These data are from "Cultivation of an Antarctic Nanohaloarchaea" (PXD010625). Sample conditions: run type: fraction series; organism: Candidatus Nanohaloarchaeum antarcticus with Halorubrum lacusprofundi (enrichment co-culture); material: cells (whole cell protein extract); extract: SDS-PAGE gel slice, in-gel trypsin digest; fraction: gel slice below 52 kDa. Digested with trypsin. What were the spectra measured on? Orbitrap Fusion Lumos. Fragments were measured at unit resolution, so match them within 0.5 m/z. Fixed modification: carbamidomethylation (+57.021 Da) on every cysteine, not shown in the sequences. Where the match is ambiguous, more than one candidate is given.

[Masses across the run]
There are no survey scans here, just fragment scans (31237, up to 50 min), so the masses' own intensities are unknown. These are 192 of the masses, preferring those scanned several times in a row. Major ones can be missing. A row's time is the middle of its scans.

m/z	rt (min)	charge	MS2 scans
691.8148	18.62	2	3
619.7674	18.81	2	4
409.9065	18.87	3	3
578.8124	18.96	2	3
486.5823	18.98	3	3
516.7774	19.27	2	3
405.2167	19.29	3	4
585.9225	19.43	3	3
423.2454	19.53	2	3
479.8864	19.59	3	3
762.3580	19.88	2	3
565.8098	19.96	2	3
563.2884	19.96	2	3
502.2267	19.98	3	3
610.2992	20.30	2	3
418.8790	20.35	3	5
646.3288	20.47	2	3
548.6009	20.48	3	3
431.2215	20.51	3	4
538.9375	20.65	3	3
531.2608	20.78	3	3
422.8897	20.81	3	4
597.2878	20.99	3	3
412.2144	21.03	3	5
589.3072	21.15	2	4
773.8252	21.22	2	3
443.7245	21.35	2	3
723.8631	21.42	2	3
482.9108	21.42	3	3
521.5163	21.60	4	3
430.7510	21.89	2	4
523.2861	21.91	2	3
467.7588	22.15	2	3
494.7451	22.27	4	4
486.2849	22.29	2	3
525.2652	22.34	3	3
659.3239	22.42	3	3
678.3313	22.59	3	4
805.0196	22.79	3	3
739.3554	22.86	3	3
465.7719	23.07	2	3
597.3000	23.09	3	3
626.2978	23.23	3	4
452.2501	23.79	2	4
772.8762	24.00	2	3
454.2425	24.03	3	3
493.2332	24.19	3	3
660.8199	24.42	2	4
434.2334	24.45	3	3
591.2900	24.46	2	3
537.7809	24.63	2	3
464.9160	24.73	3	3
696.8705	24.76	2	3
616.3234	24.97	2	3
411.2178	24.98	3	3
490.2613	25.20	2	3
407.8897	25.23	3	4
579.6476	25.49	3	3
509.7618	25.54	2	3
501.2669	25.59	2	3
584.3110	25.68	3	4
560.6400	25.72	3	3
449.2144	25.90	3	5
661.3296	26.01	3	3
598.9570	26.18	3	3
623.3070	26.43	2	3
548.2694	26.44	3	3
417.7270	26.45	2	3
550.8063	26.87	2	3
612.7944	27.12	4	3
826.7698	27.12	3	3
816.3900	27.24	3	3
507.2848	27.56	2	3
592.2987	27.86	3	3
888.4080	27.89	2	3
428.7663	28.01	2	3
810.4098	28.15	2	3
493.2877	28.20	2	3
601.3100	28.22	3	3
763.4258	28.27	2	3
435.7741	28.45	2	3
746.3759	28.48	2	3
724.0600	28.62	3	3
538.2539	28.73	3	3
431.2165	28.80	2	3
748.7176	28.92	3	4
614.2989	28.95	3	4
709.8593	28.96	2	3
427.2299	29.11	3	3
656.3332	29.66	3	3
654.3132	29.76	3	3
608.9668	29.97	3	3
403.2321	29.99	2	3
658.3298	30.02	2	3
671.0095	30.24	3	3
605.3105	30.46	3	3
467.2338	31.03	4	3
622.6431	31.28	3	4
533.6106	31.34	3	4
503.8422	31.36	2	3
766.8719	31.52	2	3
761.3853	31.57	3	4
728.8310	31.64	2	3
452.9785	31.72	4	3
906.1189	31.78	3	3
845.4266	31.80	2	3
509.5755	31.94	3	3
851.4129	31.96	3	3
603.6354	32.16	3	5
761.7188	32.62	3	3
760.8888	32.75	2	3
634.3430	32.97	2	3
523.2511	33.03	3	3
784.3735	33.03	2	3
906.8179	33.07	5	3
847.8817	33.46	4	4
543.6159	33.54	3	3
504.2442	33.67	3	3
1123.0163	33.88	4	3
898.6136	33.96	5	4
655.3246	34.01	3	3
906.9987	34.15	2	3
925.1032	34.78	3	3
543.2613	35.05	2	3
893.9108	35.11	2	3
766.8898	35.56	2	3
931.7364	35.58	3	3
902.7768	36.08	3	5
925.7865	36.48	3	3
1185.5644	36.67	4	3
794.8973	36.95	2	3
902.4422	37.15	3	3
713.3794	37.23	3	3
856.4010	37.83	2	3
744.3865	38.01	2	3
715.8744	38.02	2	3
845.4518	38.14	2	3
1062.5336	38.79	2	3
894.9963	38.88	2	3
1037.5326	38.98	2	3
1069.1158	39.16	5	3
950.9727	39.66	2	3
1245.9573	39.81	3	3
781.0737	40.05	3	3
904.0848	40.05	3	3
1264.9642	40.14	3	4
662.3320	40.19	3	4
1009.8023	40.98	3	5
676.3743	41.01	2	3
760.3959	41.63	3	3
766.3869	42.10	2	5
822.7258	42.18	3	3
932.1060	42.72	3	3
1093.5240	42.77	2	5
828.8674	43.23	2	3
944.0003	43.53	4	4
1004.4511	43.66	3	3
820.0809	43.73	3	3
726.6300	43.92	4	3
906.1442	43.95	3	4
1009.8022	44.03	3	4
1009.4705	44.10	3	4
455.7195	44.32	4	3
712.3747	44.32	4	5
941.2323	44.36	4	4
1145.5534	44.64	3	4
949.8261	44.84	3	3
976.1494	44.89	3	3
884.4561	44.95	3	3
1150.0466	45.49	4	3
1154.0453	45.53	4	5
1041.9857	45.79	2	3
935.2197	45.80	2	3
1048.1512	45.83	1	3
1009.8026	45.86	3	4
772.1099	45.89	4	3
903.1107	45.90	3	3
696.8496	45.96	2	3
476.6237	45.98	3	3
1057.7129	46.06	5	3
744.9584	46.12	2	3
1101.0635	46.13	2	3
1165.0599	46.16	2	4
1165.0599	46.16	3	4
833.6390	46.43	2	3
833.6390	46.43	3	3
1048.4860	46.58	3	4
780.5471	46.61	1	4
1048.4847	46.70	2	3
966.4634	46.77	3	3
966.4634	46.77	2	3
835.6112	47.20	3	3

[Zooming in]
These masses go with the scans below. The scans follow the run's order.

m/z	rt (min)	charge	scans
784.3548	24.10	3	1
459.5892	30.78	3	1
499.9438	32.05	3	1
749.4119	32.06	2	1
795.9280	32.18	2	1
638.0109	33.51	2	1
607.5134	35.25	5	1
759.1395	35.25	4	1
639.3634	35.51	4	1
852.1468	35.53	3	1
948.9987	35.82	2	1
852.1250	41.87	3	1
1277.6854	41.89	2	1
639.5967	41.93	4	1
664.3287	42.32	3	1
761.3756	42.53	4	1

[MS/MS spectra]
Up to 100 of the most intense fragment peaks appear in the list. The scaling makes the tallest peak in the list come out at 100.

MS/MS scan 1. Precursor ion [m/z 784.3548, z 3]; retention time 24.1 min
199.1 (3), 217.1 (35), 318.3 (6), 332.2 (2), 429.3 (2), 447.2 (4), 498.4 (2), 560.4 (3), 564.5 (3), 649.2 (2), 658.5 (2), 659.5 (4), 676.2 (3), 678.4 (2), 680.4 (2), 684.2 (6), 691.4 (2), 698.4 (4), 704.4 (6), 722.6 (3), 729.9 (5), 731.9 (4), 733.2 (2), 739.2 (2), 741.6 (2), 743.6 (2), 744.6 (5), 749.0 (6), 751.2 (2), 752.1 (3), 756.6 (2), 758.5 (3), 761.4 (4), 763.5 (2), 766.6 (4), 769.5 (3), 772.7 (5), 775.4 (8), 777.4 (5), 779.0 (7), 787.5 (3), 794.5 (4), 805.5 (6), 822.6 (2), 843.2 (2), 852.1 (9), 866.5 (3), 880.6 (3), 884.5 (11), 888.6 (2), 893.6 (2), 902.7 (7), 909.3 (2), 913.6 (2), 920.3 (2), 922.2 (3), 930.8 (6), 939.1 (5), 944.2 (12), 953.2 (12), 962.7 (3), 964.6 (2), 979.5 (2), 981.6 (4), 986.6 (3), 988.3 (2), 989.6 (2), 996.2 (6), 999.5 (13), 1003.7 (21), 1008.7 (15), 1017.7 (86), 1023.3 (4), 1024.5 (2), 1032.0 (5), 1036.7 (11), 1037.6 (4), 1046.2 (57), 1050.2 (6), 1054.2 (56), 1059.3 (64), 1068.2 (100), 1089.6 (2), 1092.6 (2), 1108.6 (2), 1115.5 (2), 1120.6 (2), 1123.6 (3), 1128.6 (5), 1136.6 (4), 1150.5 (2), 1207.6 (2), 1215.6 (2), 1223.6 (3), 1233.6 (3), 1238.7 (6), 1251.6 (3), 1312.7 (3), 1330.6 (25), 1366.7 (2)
Peak assignments:
217.1  y2
318.3  y3
447.2  y4
1136.6  y10
1223.6  y11
498.4  b4
698.4  b6
769.5  b7
884.5  b8
999.5  b9
1128.6  b10
1215.6  b11
1330.6  b12
794.5  b14^2
852.1  b15^2
953.2  b17^2
1017.7  b18^2
1068.2  b19^2
1046.2  y19-H2O^2
680.4  b6-H2O
866.5  b8-H2O
944.2  b17-H2O^2
1008.7  b18-H2O^2
1059.3  b19-H2O^2
Proposed sequence: ELVRAEADDESDTRDTTETPT [high]

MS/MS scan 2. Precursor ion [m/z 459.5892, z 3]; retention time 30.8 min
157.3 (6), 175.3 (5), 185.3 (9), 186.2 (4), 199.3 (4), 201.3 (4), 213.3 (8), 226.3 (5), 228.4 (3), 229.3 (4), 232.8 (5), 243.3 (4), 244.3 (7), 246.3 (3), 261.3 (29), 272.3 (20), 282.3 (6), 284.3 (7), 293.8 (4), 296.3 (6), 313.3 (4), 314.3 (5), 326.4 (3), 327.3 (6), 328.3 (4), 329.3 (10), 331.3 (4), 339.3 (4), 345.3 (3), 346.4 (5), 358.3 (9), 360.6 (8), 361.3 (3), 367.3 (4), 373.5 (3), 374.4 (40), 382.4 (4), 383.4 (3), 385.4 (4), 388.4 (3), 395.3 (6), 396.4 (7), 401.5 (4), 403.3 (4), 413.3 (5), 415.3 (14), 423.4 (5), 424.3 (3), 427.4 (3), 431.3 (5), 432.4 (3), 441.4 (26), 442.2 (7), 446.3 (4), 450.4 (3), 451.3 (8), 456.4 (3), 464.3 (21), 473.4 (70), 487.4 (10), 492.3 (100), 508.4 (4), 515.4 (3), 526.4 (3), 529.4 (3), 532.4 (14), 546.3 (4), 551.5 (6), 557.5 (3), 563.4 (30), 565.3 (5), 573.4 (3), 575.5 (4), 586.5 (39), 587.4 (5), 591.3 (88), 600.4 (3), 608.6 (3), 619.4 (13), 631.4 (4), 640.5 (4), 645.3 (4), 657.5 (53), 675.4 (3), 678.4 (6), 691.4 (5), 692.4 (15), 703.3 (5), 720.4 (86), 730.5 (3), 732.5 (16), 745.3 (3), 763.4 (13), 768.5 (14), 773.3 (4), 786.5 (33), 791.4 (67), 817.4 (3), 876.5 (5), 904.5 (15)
Peak assignments:
261.3  y2
374.4  y3
473.4  y4
586.5  y5
657.5  y6
786.5  y7
272.3  b2
492.3  b4
591.3  b5
720.4  b6
791.4  b7
904.5  b8
768.5  y7-H2O
464.3  a4
563.4  a5
329.3  b3 or y6^2
587.4  y5 M+1
Proposed sequence: RN[Deamidated]GYVEAIVLNK [fairly high]

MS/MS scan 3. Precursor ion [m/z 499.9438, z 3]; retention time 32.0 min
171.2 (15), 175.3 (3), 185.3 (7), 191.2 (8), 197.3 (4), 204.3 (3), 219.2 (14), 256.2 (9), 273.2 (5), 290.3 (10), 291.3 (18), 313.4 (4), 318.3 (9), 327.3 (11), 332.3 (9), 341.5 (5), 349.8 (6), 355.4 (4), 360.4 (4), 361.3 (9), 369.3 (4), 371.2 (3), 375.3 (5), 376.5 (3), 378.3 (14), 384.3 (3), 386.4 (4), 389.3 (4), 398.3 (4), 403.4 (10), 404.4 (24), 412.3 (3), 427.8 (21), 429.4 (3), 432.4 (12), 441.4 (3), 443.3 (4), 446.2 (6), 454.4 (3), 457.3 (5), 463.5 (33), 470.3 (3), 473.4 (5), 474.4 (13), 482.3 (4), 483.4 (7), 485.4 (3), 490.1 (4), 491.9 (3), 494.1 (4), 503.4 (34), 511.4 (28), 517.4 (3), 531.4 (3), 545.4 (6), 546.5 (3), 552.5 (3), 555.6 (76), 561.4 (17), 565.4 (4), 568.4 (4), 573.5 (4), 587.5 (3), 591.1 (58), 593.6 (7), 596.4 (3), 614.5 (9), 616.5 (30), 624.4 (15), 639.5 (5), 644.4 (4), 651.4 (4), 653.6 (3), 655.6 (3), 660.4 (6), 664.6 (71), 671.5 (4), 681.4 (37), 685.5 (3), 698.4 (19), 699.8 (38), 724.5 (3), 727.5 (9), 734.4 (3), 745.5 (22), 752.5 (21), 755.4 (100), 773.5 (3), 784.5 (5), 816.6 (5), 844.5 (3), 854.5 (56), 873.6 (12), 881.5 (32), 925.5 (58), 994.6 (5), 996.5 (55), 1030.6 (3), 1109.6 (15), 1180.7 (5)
Peak assignments:
175.3  y1
375.3  y3
432.4  y4
561.4  y5
698.4  y6
755.4  y7
378.3  y7^2
854.5  y8
427.8  y8^2
925.5  y9
463.5  y9^2
996.5  y10
1109.6  y11
555.6  y11^2
1180.7  y12
591.1  y12^2
664.6  y13^2
699.8  y14^2
171.2  b2
318.3  b3
389.3  b4
573.5  b6
644.4  b7
681.4  y6-NH3
371.2  b4-H2O
290.3  a3
361.3  a4
474.4  a5
Proposed sequence: VAFALAAVGHEGSIR [high]

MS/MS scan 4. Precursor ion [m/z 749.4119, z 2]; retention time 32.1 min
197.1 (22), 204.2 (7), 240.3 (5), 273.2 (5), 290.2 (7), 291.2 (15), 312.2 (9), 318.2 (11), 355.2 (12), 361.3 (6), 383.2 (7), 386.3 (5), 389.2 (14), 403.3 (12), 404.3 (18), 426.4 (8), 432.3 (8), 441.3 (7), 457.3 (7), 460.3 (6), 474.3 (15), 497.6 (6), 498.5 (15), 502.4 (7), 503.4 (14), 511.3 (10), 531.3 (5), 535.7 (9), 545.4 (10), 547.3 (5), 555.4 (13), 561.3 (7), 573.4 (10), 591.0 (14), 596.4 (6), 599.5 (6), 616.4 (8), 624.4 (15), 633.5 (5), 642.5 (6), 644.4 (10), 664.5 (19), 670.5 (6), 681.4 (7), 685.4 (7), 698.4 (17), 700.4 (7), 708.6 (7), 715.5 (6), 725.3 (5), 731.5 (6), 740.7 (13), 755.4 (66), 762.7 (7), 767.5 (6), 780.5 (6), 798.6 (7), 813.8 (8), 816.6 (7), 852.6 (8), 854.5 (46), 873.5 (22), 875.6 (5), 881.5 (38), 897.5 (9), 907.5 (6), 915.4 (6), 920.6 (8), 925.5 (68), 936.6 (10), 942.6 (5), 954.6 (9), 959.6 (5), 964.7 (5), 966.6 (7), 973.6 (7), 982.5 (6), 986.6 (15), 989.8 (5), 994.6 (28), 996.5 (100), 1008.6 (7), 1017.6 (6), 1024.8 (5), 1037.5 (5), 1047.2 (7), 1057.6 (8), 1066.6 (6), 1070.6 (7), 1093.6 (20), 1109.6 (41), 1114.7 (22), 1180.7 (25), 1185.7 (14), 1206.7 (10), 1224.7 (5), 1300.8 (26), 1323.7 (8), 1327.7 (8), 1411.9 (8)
The same neutral mass as scan 3, at another charge and at about the same time. The peaks in common include scan 3's y7, y8, y9, y10, y11, y12, y12^2 and y13^2.
Peak assignments:
432.3  y4
561.3  y5
698.4  y6
755.4  y7
854.5  y8
925.5  y9
996.5  y10
1109.6  y11
1180.7  y12
591.0  y12^2
1327.7  y13
664.5  y13^2
318.2  b3
389.2  b4
502.4  b5
573.4  b6
644.4  b7
1066.6  b11
1323.7  b14
681.4  y6-NH3
907.5  y9-H2O
290.2  a3
361.3  a4
474.3  a5
545.4  a6
616.4  a7
715.5  a8
555.4  b6-H2O or y11^2
740.7  precursor-H2O^2
Proposed sequence: VAFALAAVGHEGSIR [high]

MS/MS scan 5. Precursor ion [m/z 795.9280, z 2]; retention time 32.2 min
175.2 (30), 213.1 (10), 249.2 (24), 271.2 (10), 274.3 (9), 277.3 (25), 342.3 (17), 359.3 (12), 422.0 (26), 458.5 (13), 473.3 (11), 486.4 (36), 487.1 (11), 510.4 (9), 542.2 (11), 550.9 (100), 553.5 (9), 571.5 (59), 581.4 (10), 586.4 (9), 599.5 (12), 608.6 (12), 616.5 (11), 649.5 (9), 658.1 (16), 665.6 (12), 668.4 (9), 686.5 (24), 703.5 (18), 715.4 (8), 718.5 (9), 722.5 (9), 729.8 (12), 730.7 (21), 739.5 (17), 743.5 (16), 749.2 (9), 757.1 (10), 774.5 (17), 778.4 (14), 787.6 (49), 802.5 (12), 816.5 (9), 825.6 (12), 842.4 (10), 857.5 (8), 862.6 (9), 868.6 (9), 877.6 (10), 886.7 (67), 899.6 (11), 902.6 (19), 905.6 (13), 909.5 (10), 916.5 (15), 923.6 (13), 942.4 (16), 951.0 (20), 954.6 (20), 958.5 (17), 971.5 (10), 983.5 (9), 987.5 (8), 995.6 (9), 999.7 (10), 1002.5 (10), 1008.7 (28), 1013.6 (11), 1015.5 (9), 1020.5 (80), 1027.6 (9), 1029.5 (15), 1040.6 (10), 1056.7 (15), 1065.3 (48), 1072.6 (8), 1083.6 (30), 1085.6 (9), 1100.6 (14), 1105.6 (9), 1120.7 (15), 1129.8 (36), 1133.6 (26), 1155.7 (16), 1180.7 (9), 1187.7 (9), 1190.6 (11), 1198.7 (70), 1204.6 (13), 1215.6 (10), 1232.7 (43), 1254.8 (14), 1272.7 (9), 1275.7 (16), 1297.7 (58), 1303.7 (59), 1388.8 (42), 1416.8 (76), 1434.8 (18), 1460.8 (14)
Peak assignments:
175.2  y1
359.3  y3
458.5  y4
571.5  y5
686.5  y6
422.0  y7^2
971.5  y8
486.4  y8^2
1100.6  y9
550.9  y9^2
658.1  y11^2
739.5  y12^2
277.3  b2
905.6  b7
1020.5  b8
1133.6  b9
1232.7  b10
1303.7  b11
1416.8  b12
271.2  y2-NH3
342.3  y3-NH3
553.5  y5-H2O
825.6  y7-NH3
954.6  y8-NH3
1083.6  y9-NH3
1198.7  y10-NH3
1297.7  y11-NH3
1460.8  y12-NH3
473.3  b4-H2O
1002.5  b8-H2O
249.2  a2
1215.6  y10 or b10-NH3
Proposed sequence: LYVDEERDLVALR [high]

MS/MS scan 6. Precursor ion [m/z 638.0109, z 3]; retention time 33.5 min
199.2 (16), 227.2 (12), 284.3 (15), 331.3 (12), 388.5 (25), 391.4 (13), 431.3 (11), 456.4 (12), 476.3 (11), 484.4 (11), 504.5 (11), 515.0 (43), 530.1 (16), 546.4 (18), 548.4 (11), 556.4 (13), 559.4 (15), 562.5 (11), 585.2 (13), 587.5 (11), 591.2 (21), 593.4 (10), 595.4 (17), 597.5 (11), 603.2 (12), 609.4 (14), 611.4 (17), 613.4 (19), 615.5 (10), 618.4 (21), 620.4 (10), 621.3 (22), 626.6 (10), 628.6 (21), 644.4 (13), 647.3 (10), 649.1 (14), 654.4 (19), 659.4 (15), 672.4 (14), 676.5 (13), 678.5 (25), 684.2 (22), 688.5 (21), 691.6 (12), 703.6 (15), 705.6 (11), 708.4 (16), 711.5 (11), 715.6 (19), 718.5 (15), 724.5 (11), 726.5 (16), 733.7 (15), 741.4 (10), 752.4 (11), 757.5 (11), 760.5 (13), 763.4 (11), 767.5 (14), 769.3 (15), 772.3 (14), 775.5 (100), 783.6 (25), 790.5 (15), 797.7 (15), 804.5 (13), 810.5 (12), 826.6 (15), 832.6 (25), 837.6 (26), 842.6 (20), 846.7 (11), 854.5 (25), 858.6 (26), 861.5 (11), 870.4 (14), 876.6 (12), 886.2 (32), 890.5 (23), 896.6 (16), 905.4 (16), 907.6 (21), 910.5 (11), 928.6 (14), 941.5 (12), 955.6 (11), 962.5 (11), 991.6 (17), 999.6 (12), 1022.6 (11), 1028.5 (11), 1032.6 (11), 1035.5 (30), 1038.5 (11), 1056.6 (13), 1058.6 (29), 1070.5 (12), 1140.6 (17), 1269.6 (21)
Peak assignments:
621.3  y5
678.5  y6
775.5  y7
890.5  y8
1058.6  y10
484.4  b4
613.4  b5
726.5  b6
854.5  b7
476.3  b8^2
1022.6  b9
757.5  y7-H2O
826.6  a7 or y15-H2O^2
Proposed sequence: ELKLEIQPADPGSYVPR [high]

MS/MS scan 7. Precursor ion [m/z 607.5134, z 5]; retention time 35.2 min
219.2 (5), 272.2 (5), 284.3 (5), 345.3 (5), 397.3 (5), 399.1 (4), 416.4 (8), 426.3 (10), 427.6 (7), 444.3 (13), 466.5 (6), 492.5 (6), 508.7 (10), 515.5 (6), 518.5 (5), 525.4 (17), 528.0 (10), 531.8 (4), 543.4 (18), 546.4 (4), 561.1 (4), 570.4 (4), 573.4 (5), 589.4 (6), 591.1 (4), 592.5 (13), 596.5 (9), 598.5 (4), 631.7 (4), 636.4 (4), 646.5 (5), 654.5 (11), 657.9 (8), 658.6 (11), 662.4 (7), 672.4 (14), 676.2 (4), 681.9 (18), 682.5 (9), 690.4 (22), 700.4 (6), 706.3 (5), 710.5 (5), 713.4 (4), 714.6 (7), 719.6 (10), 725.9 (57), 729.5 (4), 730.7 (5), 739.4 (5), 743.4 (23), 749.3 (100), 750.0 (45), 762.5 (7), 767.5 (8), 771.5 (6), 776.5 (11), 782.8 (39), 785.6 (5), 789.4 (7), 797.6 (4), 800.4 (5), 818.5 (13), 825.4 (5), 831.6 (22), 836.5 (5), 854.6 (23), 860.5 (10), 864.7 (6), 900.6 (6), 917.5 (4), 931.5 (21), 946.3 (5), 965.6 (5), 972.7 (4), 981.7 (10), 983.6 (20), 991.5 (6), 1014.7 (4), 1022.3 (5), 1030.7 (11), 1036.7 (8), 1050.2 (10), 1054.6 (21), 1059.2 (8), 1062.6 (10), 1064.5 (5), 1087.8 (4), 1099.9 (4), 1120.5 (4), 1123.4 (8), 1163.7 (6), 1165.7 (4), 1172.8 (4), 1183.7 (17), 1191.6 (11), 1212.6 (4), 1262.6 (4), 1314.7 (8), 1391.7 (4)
Peak assignments:
284.3  y2
397.3  y3
525.4  y4
654.5  y5
767.5  y6
854.6  y7
983.6  y8
1054.6  y9
528.0  y9^2
1183.7  y10
592.5  y10^2
1314.7  y11
900.6  y16^2
681.9  y18^3
1087.8  y19^2
1123.4  y20^2
749.3  y20^3
1172.8  y21^2
345.3  b4
444.3  b5
543.4  b6
690.4  b7
789.4  b8
991.5  b10
636.4  y5-H2O
836.5  y7-H2O
1036.7  y9-H2O
1165.7  y10-H2O
426.3  b5-H2O
672.4  b7-H2O
771.5  b8-H2O
981.7  b19-H2O^2
662.4  a7
860.5  b9 or b17^2
Proposed sequence: TADGVVFVAMSRPSSTLMEAESIEKLHK [high]

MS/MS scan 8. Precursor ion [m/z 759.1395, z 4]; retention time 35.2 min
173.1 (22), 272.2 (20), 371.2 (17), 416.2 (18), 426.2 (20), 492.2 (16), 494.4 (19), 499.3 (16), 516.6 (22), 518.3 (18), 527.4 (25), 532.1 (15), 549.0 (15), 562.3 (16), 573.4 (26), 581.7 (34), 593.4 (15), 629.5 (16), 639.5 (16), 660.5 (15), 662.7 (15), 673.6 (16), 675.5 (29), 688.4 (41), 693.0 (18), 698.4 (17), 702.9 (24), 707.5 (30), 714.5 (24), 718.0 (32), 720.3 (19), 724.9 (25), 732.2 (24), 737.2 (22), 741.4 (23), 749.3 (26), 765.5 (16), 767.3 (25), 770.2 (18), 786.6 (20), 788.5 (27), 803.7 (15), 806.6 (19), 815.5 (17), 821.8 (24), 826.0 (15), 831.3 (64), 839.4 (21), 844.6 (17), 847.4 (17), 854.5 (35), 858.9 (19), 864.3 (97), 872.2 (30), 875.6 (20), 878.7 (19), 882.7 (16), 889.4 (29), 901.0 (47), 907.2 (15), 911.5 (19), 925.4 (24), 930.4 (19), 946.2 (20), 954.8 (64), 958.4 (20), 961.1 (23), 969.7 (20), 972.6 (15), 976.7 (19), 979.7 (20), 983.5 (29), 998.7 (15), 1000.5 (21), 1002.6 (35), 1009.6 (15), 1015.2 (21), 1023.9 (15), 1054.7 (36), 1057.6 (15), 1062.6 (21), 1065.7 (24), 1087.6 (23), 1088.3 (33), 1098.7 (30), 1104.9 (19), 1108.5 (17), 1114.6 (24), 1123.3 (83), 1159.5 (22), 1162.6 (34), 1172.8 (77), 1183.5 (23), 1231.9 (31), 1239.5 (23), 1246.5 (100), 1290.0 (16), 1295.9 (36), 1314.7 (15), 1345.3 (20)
Same neutral mass as scan 7, at another charge and at about the same time. Recurring here: that scan's y7, y8, y9, y10, y11, y19^2, y20^2 and y21^2.
Peak assignments:
767.3  y6
854.5  y7
983.5  y8
1054.7  y9
1183.5  y10
1314.7  y11
714.5  y12^2
1087.6  y19^2
1123.3  y20^2
1172.8  y21^2
1246.5  y22^2
831.3  y22^3
1295.9  y23^2
864.3  y23^3
1345.3  y24^2
954.8  y26^3
173.1  b2
426.2  b5-H2O
Proposed sequence: TADGVVFVAMSRPSSTLMEAESIEKLHK [high]

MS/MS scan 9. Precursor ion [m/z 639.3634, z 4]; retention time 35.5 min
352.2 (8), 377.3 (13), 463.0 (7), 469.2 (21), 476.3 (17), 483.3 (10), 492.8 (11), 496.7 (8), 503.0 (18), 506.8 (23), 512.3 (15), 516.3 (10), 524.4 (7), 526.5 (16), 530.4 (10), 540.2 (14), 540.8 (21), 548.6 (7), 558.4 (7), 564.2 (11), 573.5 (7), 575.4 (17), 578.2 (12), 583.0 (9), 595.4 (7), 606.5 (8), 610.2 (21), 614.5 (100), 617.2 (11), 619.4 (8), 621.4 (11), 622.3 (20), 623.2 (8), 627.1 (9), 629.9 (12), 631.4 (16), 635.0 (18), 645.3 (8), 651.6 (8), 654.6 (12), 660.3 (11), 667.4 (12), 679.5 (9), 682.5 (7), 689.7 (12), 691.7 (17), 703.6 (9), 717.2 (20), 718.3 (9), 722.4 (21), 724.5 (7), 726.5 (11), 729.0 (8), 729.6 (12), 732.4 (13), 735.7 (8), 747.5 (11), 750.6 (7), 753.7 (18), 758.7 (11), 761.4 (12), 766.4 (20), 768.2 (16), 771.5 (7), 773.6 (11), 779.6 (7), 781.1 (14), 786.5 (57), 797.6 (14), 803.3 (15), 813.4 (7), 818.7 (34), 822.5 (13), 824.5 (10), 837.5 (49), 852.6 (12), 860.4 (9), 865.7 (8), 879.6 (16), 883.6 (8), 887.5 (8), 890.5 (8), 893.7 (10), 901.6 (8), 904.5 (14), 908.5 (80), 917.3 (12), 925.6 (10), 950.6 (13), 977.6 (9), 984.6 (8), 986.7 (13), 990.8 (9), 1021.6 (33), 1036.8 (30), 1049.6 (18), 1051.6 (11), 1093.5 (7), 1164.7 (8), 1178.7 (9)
Peak assignments:
377.3  y3
476.3  y4
575.4  y5
722.4  y6
837.5  y7
908.5  y8
950.6  y17^2
1036.8  y19^2
1178.7  y22^2
786.5  y22^3
818.7  y23^3
483.3  b5
463.0  b9^2
689.7  b13^2
917.3  b18^2
990.8  b19^2
558.4  y5-NH3
890.5  y8-H2O
352.2  b4-H2O
758.7  b15-H2O^2 or y14-H2O^2
1021.6  y9 or b10
Proposed sequence: TPGNITAIRPLKDGVIADFVVTEK [high]

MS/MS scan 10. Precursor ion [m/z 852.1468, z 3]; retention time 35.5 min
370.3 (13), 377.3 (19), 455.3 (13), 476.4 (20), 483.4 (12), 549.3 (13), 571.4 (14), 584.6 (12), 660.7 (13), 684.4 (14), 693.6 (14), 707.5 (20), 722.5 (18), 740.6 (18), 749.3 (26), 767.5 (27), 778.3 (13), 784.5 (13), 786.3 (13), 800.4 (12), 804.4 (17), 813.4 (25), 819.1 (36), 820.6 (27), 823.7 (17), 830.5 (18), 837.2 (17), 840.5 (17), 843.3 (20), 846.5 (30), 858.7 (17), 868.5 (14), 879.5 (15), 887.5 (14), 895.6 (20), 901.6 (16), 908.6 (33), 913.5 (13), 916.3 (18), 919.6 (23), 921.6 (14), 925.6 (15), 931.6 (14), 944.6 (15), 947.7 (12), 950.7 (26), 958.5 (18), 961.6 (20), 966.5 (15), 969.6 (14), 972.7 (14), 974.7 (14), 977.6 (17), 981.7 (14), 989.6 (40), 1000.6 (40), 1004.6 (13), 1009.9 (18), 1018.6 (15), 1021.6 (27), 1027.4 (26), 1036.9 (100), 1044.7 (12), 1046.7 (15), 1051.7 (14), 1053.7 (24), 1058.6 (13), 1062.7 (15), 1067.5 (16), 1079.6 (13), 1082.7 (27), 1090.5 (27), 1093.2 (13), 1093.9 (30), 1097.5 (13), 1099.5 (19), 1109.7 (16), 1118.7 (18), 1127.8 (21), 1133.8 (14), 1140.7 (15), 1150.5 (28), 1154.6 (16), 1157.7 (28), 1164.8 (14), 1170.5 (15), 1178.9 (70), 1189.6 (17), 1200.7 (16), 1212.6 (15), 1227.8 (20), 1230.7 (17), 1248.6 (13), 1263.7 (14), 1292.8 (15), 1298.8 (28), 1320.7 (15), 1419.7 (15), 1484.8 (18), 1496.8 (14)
The same neutral mass as scan 9, at another charge and at about the same time. Shared peaks include scan 9's b5, y3, y4, y6, y8, y17^2, y19^2 and y22^2.
Peak assignments:
377.3  y3
476.4  y4
722.5  y6
908.6  y8
1292.8  y12
950.7  y17^2
1036.9  y19^2
1093.2  y20^2
1150.5  y21^2
1178.9  y22^2
370.3  b4
483.4  b5
767.5  y14^2 or b15^2
1004.6  b10-NH3 or y9-NH3
1021.6  y9 or b10
846.5  precursor-H2O^3
Proposed sequence: TPGNITAIRPLKDGVIADFVVTEK [high]

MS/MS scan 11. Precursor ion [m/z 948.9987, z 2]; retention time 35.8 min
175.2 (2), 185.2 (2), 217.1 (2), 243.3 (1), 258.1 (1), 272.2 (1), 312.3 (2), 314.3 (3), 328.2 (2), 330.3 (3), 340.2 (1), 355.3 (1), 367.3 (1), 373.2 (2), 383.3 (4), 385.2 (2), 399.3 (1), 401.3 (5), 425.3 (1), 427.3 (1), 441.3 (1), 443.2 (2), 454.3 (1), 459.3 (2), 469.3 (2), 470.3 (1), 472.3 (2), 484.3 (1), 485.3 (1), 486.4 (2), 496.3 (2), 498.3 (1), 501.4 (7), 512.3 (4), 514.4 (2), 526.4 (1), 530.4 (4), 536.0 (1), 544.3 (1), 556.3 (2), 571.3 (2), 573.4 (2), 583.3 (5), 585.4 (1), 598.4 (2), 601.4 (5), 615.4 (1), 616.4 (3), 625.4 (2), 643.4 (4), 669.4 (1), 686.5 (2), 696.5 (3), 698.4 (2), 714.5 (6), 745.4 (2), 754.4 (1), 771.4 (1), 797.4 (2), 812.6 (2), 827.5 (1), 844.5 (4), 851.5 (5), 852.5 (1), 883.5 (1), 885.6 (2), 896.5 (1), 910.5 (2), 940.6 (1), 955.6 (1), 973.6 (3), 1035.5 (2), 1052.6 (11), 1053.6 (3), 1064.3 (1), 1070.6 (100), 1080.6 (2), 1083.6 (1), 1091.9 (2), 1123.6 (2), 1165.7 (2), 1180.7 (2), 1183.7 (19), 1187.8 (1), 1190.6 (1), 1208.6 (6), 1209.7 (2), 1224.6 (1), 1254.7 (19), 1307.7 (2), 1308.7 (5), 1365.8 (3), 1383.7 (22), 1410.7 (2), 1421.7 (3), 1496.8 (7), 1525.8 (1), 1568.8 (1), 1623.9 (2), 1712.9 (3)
Peak assignments:
501.4  y4
616.4  y5
745.4  y6
844.5  y7
973.6  y8
1070.6  y9
1183.7  y10
1254.7  y11
1383.7  y12
1712.9  y15
401.3  b4
643.4  b6
714.5  b7
1623.9  b15
1052.6  y9-H2O
583.3  y10-H2O^2
1365.8  y12-H2O
383.3  b4-H2O
625.4  b6-H2O
696.5  b7-H2O
Proposed sequence: AISEIEALPEVEDQVVR [high]

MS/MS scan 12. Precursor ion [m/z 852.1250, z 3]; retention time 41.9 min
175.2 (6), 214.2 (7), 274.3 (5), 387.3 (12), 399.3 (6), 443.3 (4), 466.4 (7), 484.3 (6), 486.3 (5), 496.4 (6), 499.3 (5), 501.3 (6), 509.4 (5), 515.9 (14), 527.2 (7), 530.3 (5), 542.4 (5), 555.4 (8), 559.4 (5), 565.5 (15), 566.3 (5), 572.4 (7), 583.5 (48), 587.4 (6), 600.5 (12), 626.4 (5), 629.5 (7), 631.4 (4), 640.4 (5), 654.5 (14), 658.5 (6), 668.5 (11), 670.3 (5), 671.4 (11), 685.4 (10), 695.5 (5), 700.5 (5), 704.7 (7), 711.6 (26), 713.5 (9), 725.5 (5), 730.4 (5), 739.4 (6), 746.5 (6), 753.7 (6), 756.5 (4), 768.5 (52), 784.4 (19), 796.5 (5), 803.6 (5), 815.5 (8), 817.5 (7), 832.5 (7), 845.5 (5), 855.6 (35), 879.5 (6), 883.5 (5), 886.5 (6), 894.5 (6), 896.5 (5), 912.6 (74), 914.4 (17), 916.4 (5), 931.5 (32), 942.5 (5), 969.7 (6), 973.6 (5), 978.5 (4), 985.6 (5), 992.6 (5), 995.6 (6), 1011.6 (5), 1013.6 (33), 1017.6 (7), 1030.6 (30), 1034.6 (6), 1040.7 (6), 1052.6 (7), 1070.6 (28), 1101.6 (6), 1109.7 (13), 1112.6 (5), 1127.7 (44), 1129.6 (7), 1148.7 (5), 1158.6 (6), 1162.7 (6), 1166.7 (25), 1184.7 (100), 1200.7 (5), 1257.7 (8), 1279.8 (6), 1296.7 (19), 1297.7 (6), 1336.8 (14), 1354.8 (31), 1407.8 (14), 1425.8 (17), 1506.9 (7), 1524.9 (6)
Peak assignments:
175.2  y1
274.3  y2
387.3  y3
486.3  y4
583.5  y5
654.5  y6
711.6  y7
768.5  y8
855.6  y9
912.6  y10
1013.6  y11
1070.6  y12
1127.7  y13
1184.7  y14
1354.8  y16
1425.8  y17
713.5  y17^2
1524.9  y18
214.2  b2
671.4  b7
784.4  b8
931.5  b9
1030.6  b10
515.9  b10^2
1129.6  b11
1200.7  b12
1257.7  b13
995.6  y11-H2O
1052.6  y12-H2O
1109.7  y13-H2O
1166.7  y14-H2O
1279.8  y15-H2O
1336.8  y16-H2O
1407.8  y17-H2O
1506.9  y18-H2O
914.4  b9-NH3
1112.6  b11-NH3
443.3  a5
572.4  a6
756.5  a8
565.5  y5-H2O or b11^2
Proposed sequence: VNADAEALFVVAGLGGGTGSGGAPVLVR [high]

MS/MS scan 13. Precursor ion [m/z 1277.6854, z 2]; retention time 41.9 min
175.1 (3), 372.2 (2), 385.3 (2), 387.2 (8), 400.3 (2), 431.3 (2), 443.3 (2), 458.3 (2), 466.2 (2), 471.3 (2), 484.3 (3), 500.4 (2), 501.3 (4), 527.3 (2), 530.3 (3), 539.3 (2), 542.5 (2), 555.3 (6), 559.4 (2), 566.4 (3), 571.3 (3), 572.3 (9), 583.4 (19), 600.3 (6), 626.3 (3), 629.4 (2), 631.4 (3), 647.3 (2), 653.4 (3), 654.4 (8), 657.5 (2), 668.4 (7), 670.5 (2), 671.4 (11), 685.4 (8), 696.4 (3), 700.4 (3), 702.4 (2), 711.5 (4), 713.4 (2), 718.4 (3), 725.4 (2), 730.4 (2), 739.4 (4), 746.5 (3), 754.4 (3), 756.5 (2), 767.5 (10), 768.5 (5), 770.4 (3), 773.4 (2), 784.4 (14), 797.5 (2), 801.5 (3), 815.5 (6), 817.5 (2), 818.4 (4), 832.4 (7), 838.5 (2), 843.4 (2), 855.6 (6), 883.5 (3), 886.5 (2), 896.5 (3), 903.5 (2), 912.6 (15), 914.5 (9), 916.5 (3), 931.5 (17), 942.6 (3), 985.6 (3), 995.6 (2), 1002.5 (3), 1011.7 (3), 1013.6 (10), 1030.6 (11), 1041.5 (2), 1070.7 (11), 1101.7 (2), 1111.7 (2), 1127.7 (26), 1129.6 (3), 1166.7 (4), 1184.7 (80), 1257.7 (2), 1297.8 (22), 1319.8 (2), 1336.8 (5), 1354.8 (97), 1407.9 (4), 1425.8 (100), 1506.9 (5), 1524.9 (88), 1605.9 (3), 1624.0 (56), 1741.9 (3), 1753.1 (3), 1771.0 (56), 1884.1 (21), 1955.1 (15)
The same neutral mass as scan 12, in a different charge state and at about the same time. Recurring here: scan 12's y10, y11, y12, y13, y14, y16, y17 and y18.
Peak assignments:
175.1  y1
387.2  y3
583.4  y5
711.5  y7
768.5  y8
855.6  y9
912.6  y10
1013.6  y11
1070.7  y12
1127.7  y13
1184.7  y14
1297.8  y15
1354.8  y16
1425.8  y17
1524.9  y18
1624.0  y19
1771.0  y20
1884.1  y21
942.6  y21^2
1955.1  y22
400.3  b4
471.3  b5
600.3  b6
671.4  b7
784.4  b8
931.5  b9
1030.6  b10
1129.6  b11
1257.7  b13
566.4  y5-NH3
838.5  y9-NH3
995.6  y11-H2O
1166.7  y14-H2O
1336.8  y16-H2O
1407.9  y17-H2O
1506.9  y18-H2O
1605.9  y19-H2O
1753.1  y20-H2O
653.4  b7-H2O
654.4  b7-NH3
767.5  b8-NH3
914.5  b9-NH3
1111.7  b11-H2O
372.2  a4
443.3  a5
572.3  a6
756.5  a8
903.5  a9
1002.5  a10
1101.7  a11
Proposed sequence: VNADAEALFVVAGLGGGTGSGGAPVLVR [high]

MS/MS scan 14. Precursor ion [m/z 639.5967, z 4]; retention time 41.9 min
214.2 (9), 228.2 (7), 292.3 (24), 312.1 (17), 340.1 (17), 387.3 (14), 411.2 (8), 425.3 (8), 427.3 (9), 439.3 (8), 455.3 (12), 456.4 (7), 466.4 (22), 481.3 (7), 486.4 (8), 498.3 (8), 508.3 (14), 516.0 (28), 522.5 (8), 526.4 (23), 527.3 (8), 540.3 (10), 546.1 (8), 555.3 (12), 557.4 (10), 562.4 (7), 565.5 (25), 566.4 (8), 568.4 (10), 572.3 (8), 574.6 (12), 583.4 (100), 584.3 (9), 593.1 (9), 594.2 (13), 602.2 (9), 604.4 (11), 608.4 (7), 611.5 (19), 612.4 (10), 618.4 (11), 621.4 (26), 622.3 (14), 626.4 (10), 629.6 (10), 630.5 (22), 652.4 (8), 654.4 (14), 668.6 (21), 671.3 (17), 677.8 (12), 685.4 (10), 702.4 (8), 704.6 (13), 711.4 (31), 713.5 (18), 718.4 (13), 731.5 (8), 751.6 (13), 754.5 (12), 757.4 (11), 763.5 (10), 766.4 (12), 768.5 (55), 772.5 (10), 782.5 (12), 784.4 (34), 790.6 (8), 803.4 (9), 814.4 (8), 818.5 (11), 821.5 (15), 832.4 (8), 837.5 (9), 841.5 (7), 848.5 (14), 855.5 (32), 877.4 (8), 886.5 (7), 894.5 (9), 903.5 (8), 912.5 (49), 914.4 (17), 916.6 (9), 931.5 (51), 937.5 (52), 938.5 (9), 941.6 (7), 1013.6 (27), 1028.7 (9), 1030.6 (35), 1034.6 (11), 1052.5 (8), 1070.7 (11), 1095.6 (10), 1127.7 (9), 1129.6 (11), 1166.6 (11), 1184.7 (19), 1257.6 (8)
Peak assignments:
387.3  y3
486.4  y4
583.4  y5
654.4  y6
711.4  y7
768.5  y8
855.5  y9
912.5  y10
1013.6  y11
1070.7  y12
1127.7  y13
1184.7  y14
713.5  y17^2
214.2  b2
671.3  b7
784.4  b8
931.5  b9
1030.6  b10
1129.6  b11
1257.6  b13
837.5  y9-H2O
766.4  b8-H2O
914.4  b9-NH3
841.5  b19-H2O^2
572.3  a6
903.5  a9
584.3  y5 M+1
Proposed sequence: VNADAEALFVVAGLGGGTGSGGAPVLVR via the M+1 peak [high]

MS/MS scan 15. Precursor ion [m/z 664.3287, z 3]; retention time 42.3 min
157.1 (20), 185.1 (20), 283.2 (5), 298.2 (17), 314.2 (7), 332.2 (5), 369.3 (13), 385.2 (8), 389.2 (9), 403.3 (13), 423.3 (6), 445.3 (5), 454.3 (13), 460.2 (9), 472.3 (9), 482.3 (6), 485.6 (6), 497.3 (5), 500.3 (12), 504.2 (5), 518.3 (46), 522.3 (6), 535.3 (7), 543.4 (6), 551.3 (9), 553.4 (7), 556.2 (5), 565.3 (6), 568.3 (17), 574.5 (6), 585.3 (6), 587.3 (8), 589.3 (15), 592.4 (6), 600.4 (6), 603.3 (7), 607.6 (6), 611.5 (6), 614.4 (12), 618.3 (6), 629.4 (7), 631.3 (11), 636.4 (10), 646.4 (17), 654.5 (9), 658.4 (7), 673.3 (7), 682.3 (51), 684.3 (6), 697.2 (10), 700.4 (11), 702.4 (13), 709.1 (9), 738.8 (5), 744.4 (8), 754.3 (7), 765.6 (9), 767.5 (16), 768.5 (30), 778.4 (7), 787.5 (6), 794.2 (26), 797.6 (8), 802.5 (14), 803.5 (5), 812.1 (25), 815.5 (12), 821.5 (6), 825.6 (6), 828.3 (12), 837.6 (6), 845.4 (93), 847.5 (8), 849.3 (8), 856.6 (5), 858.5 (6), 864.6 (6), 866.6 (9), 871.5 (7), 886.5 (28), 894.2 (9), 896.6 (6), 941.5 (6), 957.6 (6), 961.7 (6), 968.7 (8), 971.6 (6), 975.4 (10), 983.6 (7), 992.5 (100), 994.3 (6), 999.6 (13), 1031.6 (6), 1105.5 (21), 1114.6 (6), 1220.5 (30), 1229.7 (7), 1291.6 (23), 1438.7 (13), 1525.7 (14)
Peak assignments:
454.3  y3
568.3  y4
682.3  y5
845.4  y6
423.3  y6^2
992.5  y7
1105.5  y8
1220.5  y9
1291.6  y10
1438.7  y11
1525.7  y12
812.1  y13^2
847.5  y14^2
185.1  b2
298.2  b3
369.3  b4
700.4  b7
886.5  b9
999.6  b10
500.3  b10^2
551.3  y4-NH3
828.3  y6-NH3
975.4  y7-NH3
535.3  b6-H2O
157.1  a2
646.4  y10^2 or b12-H2O^2
Proposed sequence: AIIAPSFADIFYNNCFK [high]

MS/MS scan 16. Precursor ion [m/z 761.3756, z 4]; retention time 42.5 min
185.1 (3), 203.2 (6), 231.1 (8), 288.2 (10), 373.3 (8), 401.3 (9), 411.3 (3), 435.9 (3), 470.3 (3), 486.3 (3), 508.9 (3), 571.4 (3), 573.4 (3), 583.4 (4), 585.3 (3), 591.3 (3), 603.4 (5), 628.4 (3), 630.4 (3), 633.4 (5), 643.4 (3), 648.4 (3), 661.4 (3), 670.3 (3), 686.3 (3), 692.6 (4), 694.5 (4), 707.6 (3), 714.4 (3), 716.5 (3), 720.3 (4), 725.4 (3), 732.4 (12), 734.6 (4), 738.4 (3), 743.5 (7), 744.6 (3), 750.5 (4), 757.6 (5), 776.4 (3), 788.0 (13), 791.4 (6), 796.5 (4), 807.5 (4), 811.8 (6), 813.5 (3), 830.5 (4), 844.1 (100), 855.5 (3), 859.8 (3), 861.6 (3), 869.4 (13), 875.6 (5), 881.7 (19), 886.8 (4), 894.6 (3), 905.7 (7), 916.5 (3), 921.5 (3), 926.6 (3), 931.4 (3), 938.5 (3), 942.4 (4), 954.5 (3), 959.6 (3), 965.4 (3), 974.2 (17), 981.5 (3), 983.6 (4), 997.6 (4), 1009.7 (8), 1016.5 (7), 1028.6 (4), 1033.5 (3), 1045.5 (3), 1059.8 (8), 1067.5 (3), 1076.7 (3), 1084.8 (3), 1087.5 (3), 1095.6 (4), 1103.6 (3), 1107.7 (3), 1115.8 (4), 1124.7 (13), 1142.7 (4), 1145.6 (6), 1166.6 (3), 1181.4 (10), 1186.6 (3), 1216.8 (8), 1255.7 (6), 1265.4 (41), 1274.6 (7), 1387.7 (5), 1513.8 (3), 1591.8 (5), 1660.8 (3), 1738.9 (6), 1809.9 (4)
Peak assignments:
603.4  y5
732.4  y6
869.4  y7
1016.5  y8
1145.6  y9
1274.6  y10
1387.7  y11
1591.8  y13
796.5  y13^2
1738.9  y14
1809.9  y15
974.2  y16^2
1009.7  y17^2
1059.8  y18^2
1124.7  y19^2
1181.4  y20^2
1265.4  y22^2
844.1  y22^3
881.7  y23^3
231.1  b2
288.2  b3
401.3  b4
585.3  y5-H2O
714.4  y6-H2O
203.2  a2
373.3  a4
486.3  a5
Proposed sequence: TEGIIPALETAHAFGFLEEFHEELGER [high]

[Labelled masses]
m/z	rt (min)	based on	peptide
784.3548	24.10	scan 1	ELVRAEADDESDTRDTTETPT
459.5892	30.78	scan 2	RN[Deamidated]GYVEAIVLNK
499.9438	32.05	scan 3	VAFALAAVGHEGSIR
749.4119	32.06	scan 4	VAFALAAVGHEGSIR
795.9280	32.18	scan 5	LYVDEERDLVALR
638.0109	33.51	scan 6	ELKLEIQPADPGSYVPR
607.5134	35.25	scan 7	TADGVVFVAMSRPSSTLMEAESIEKLHK
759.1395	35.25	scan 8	TADGVVFVAMSRPSSTLMEAESIEKLHK
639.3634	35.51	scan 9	TPGNITAIRPLKDGVIADFVVTEK
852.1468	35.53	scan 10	TPGNITAIRPLKDGVIADFVVTEK
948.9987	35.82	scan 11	AISEIEALPEVEDQVVR
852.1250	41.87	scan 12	VNADAEALFVVAGLGGGTGSGGAPVLVR
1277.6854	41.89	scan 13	VNADAEALFVVAGLGGGTGSGGAPVLVR
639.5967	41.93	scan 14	VNADAEALFVVAGLGGGTGSGGAPVLVR via the M+1 peak
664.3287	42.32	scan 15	AIIAPSFADIFYNNCFK
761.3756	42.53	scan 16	TEGIIPALETAHAFGFLEEFHEELGER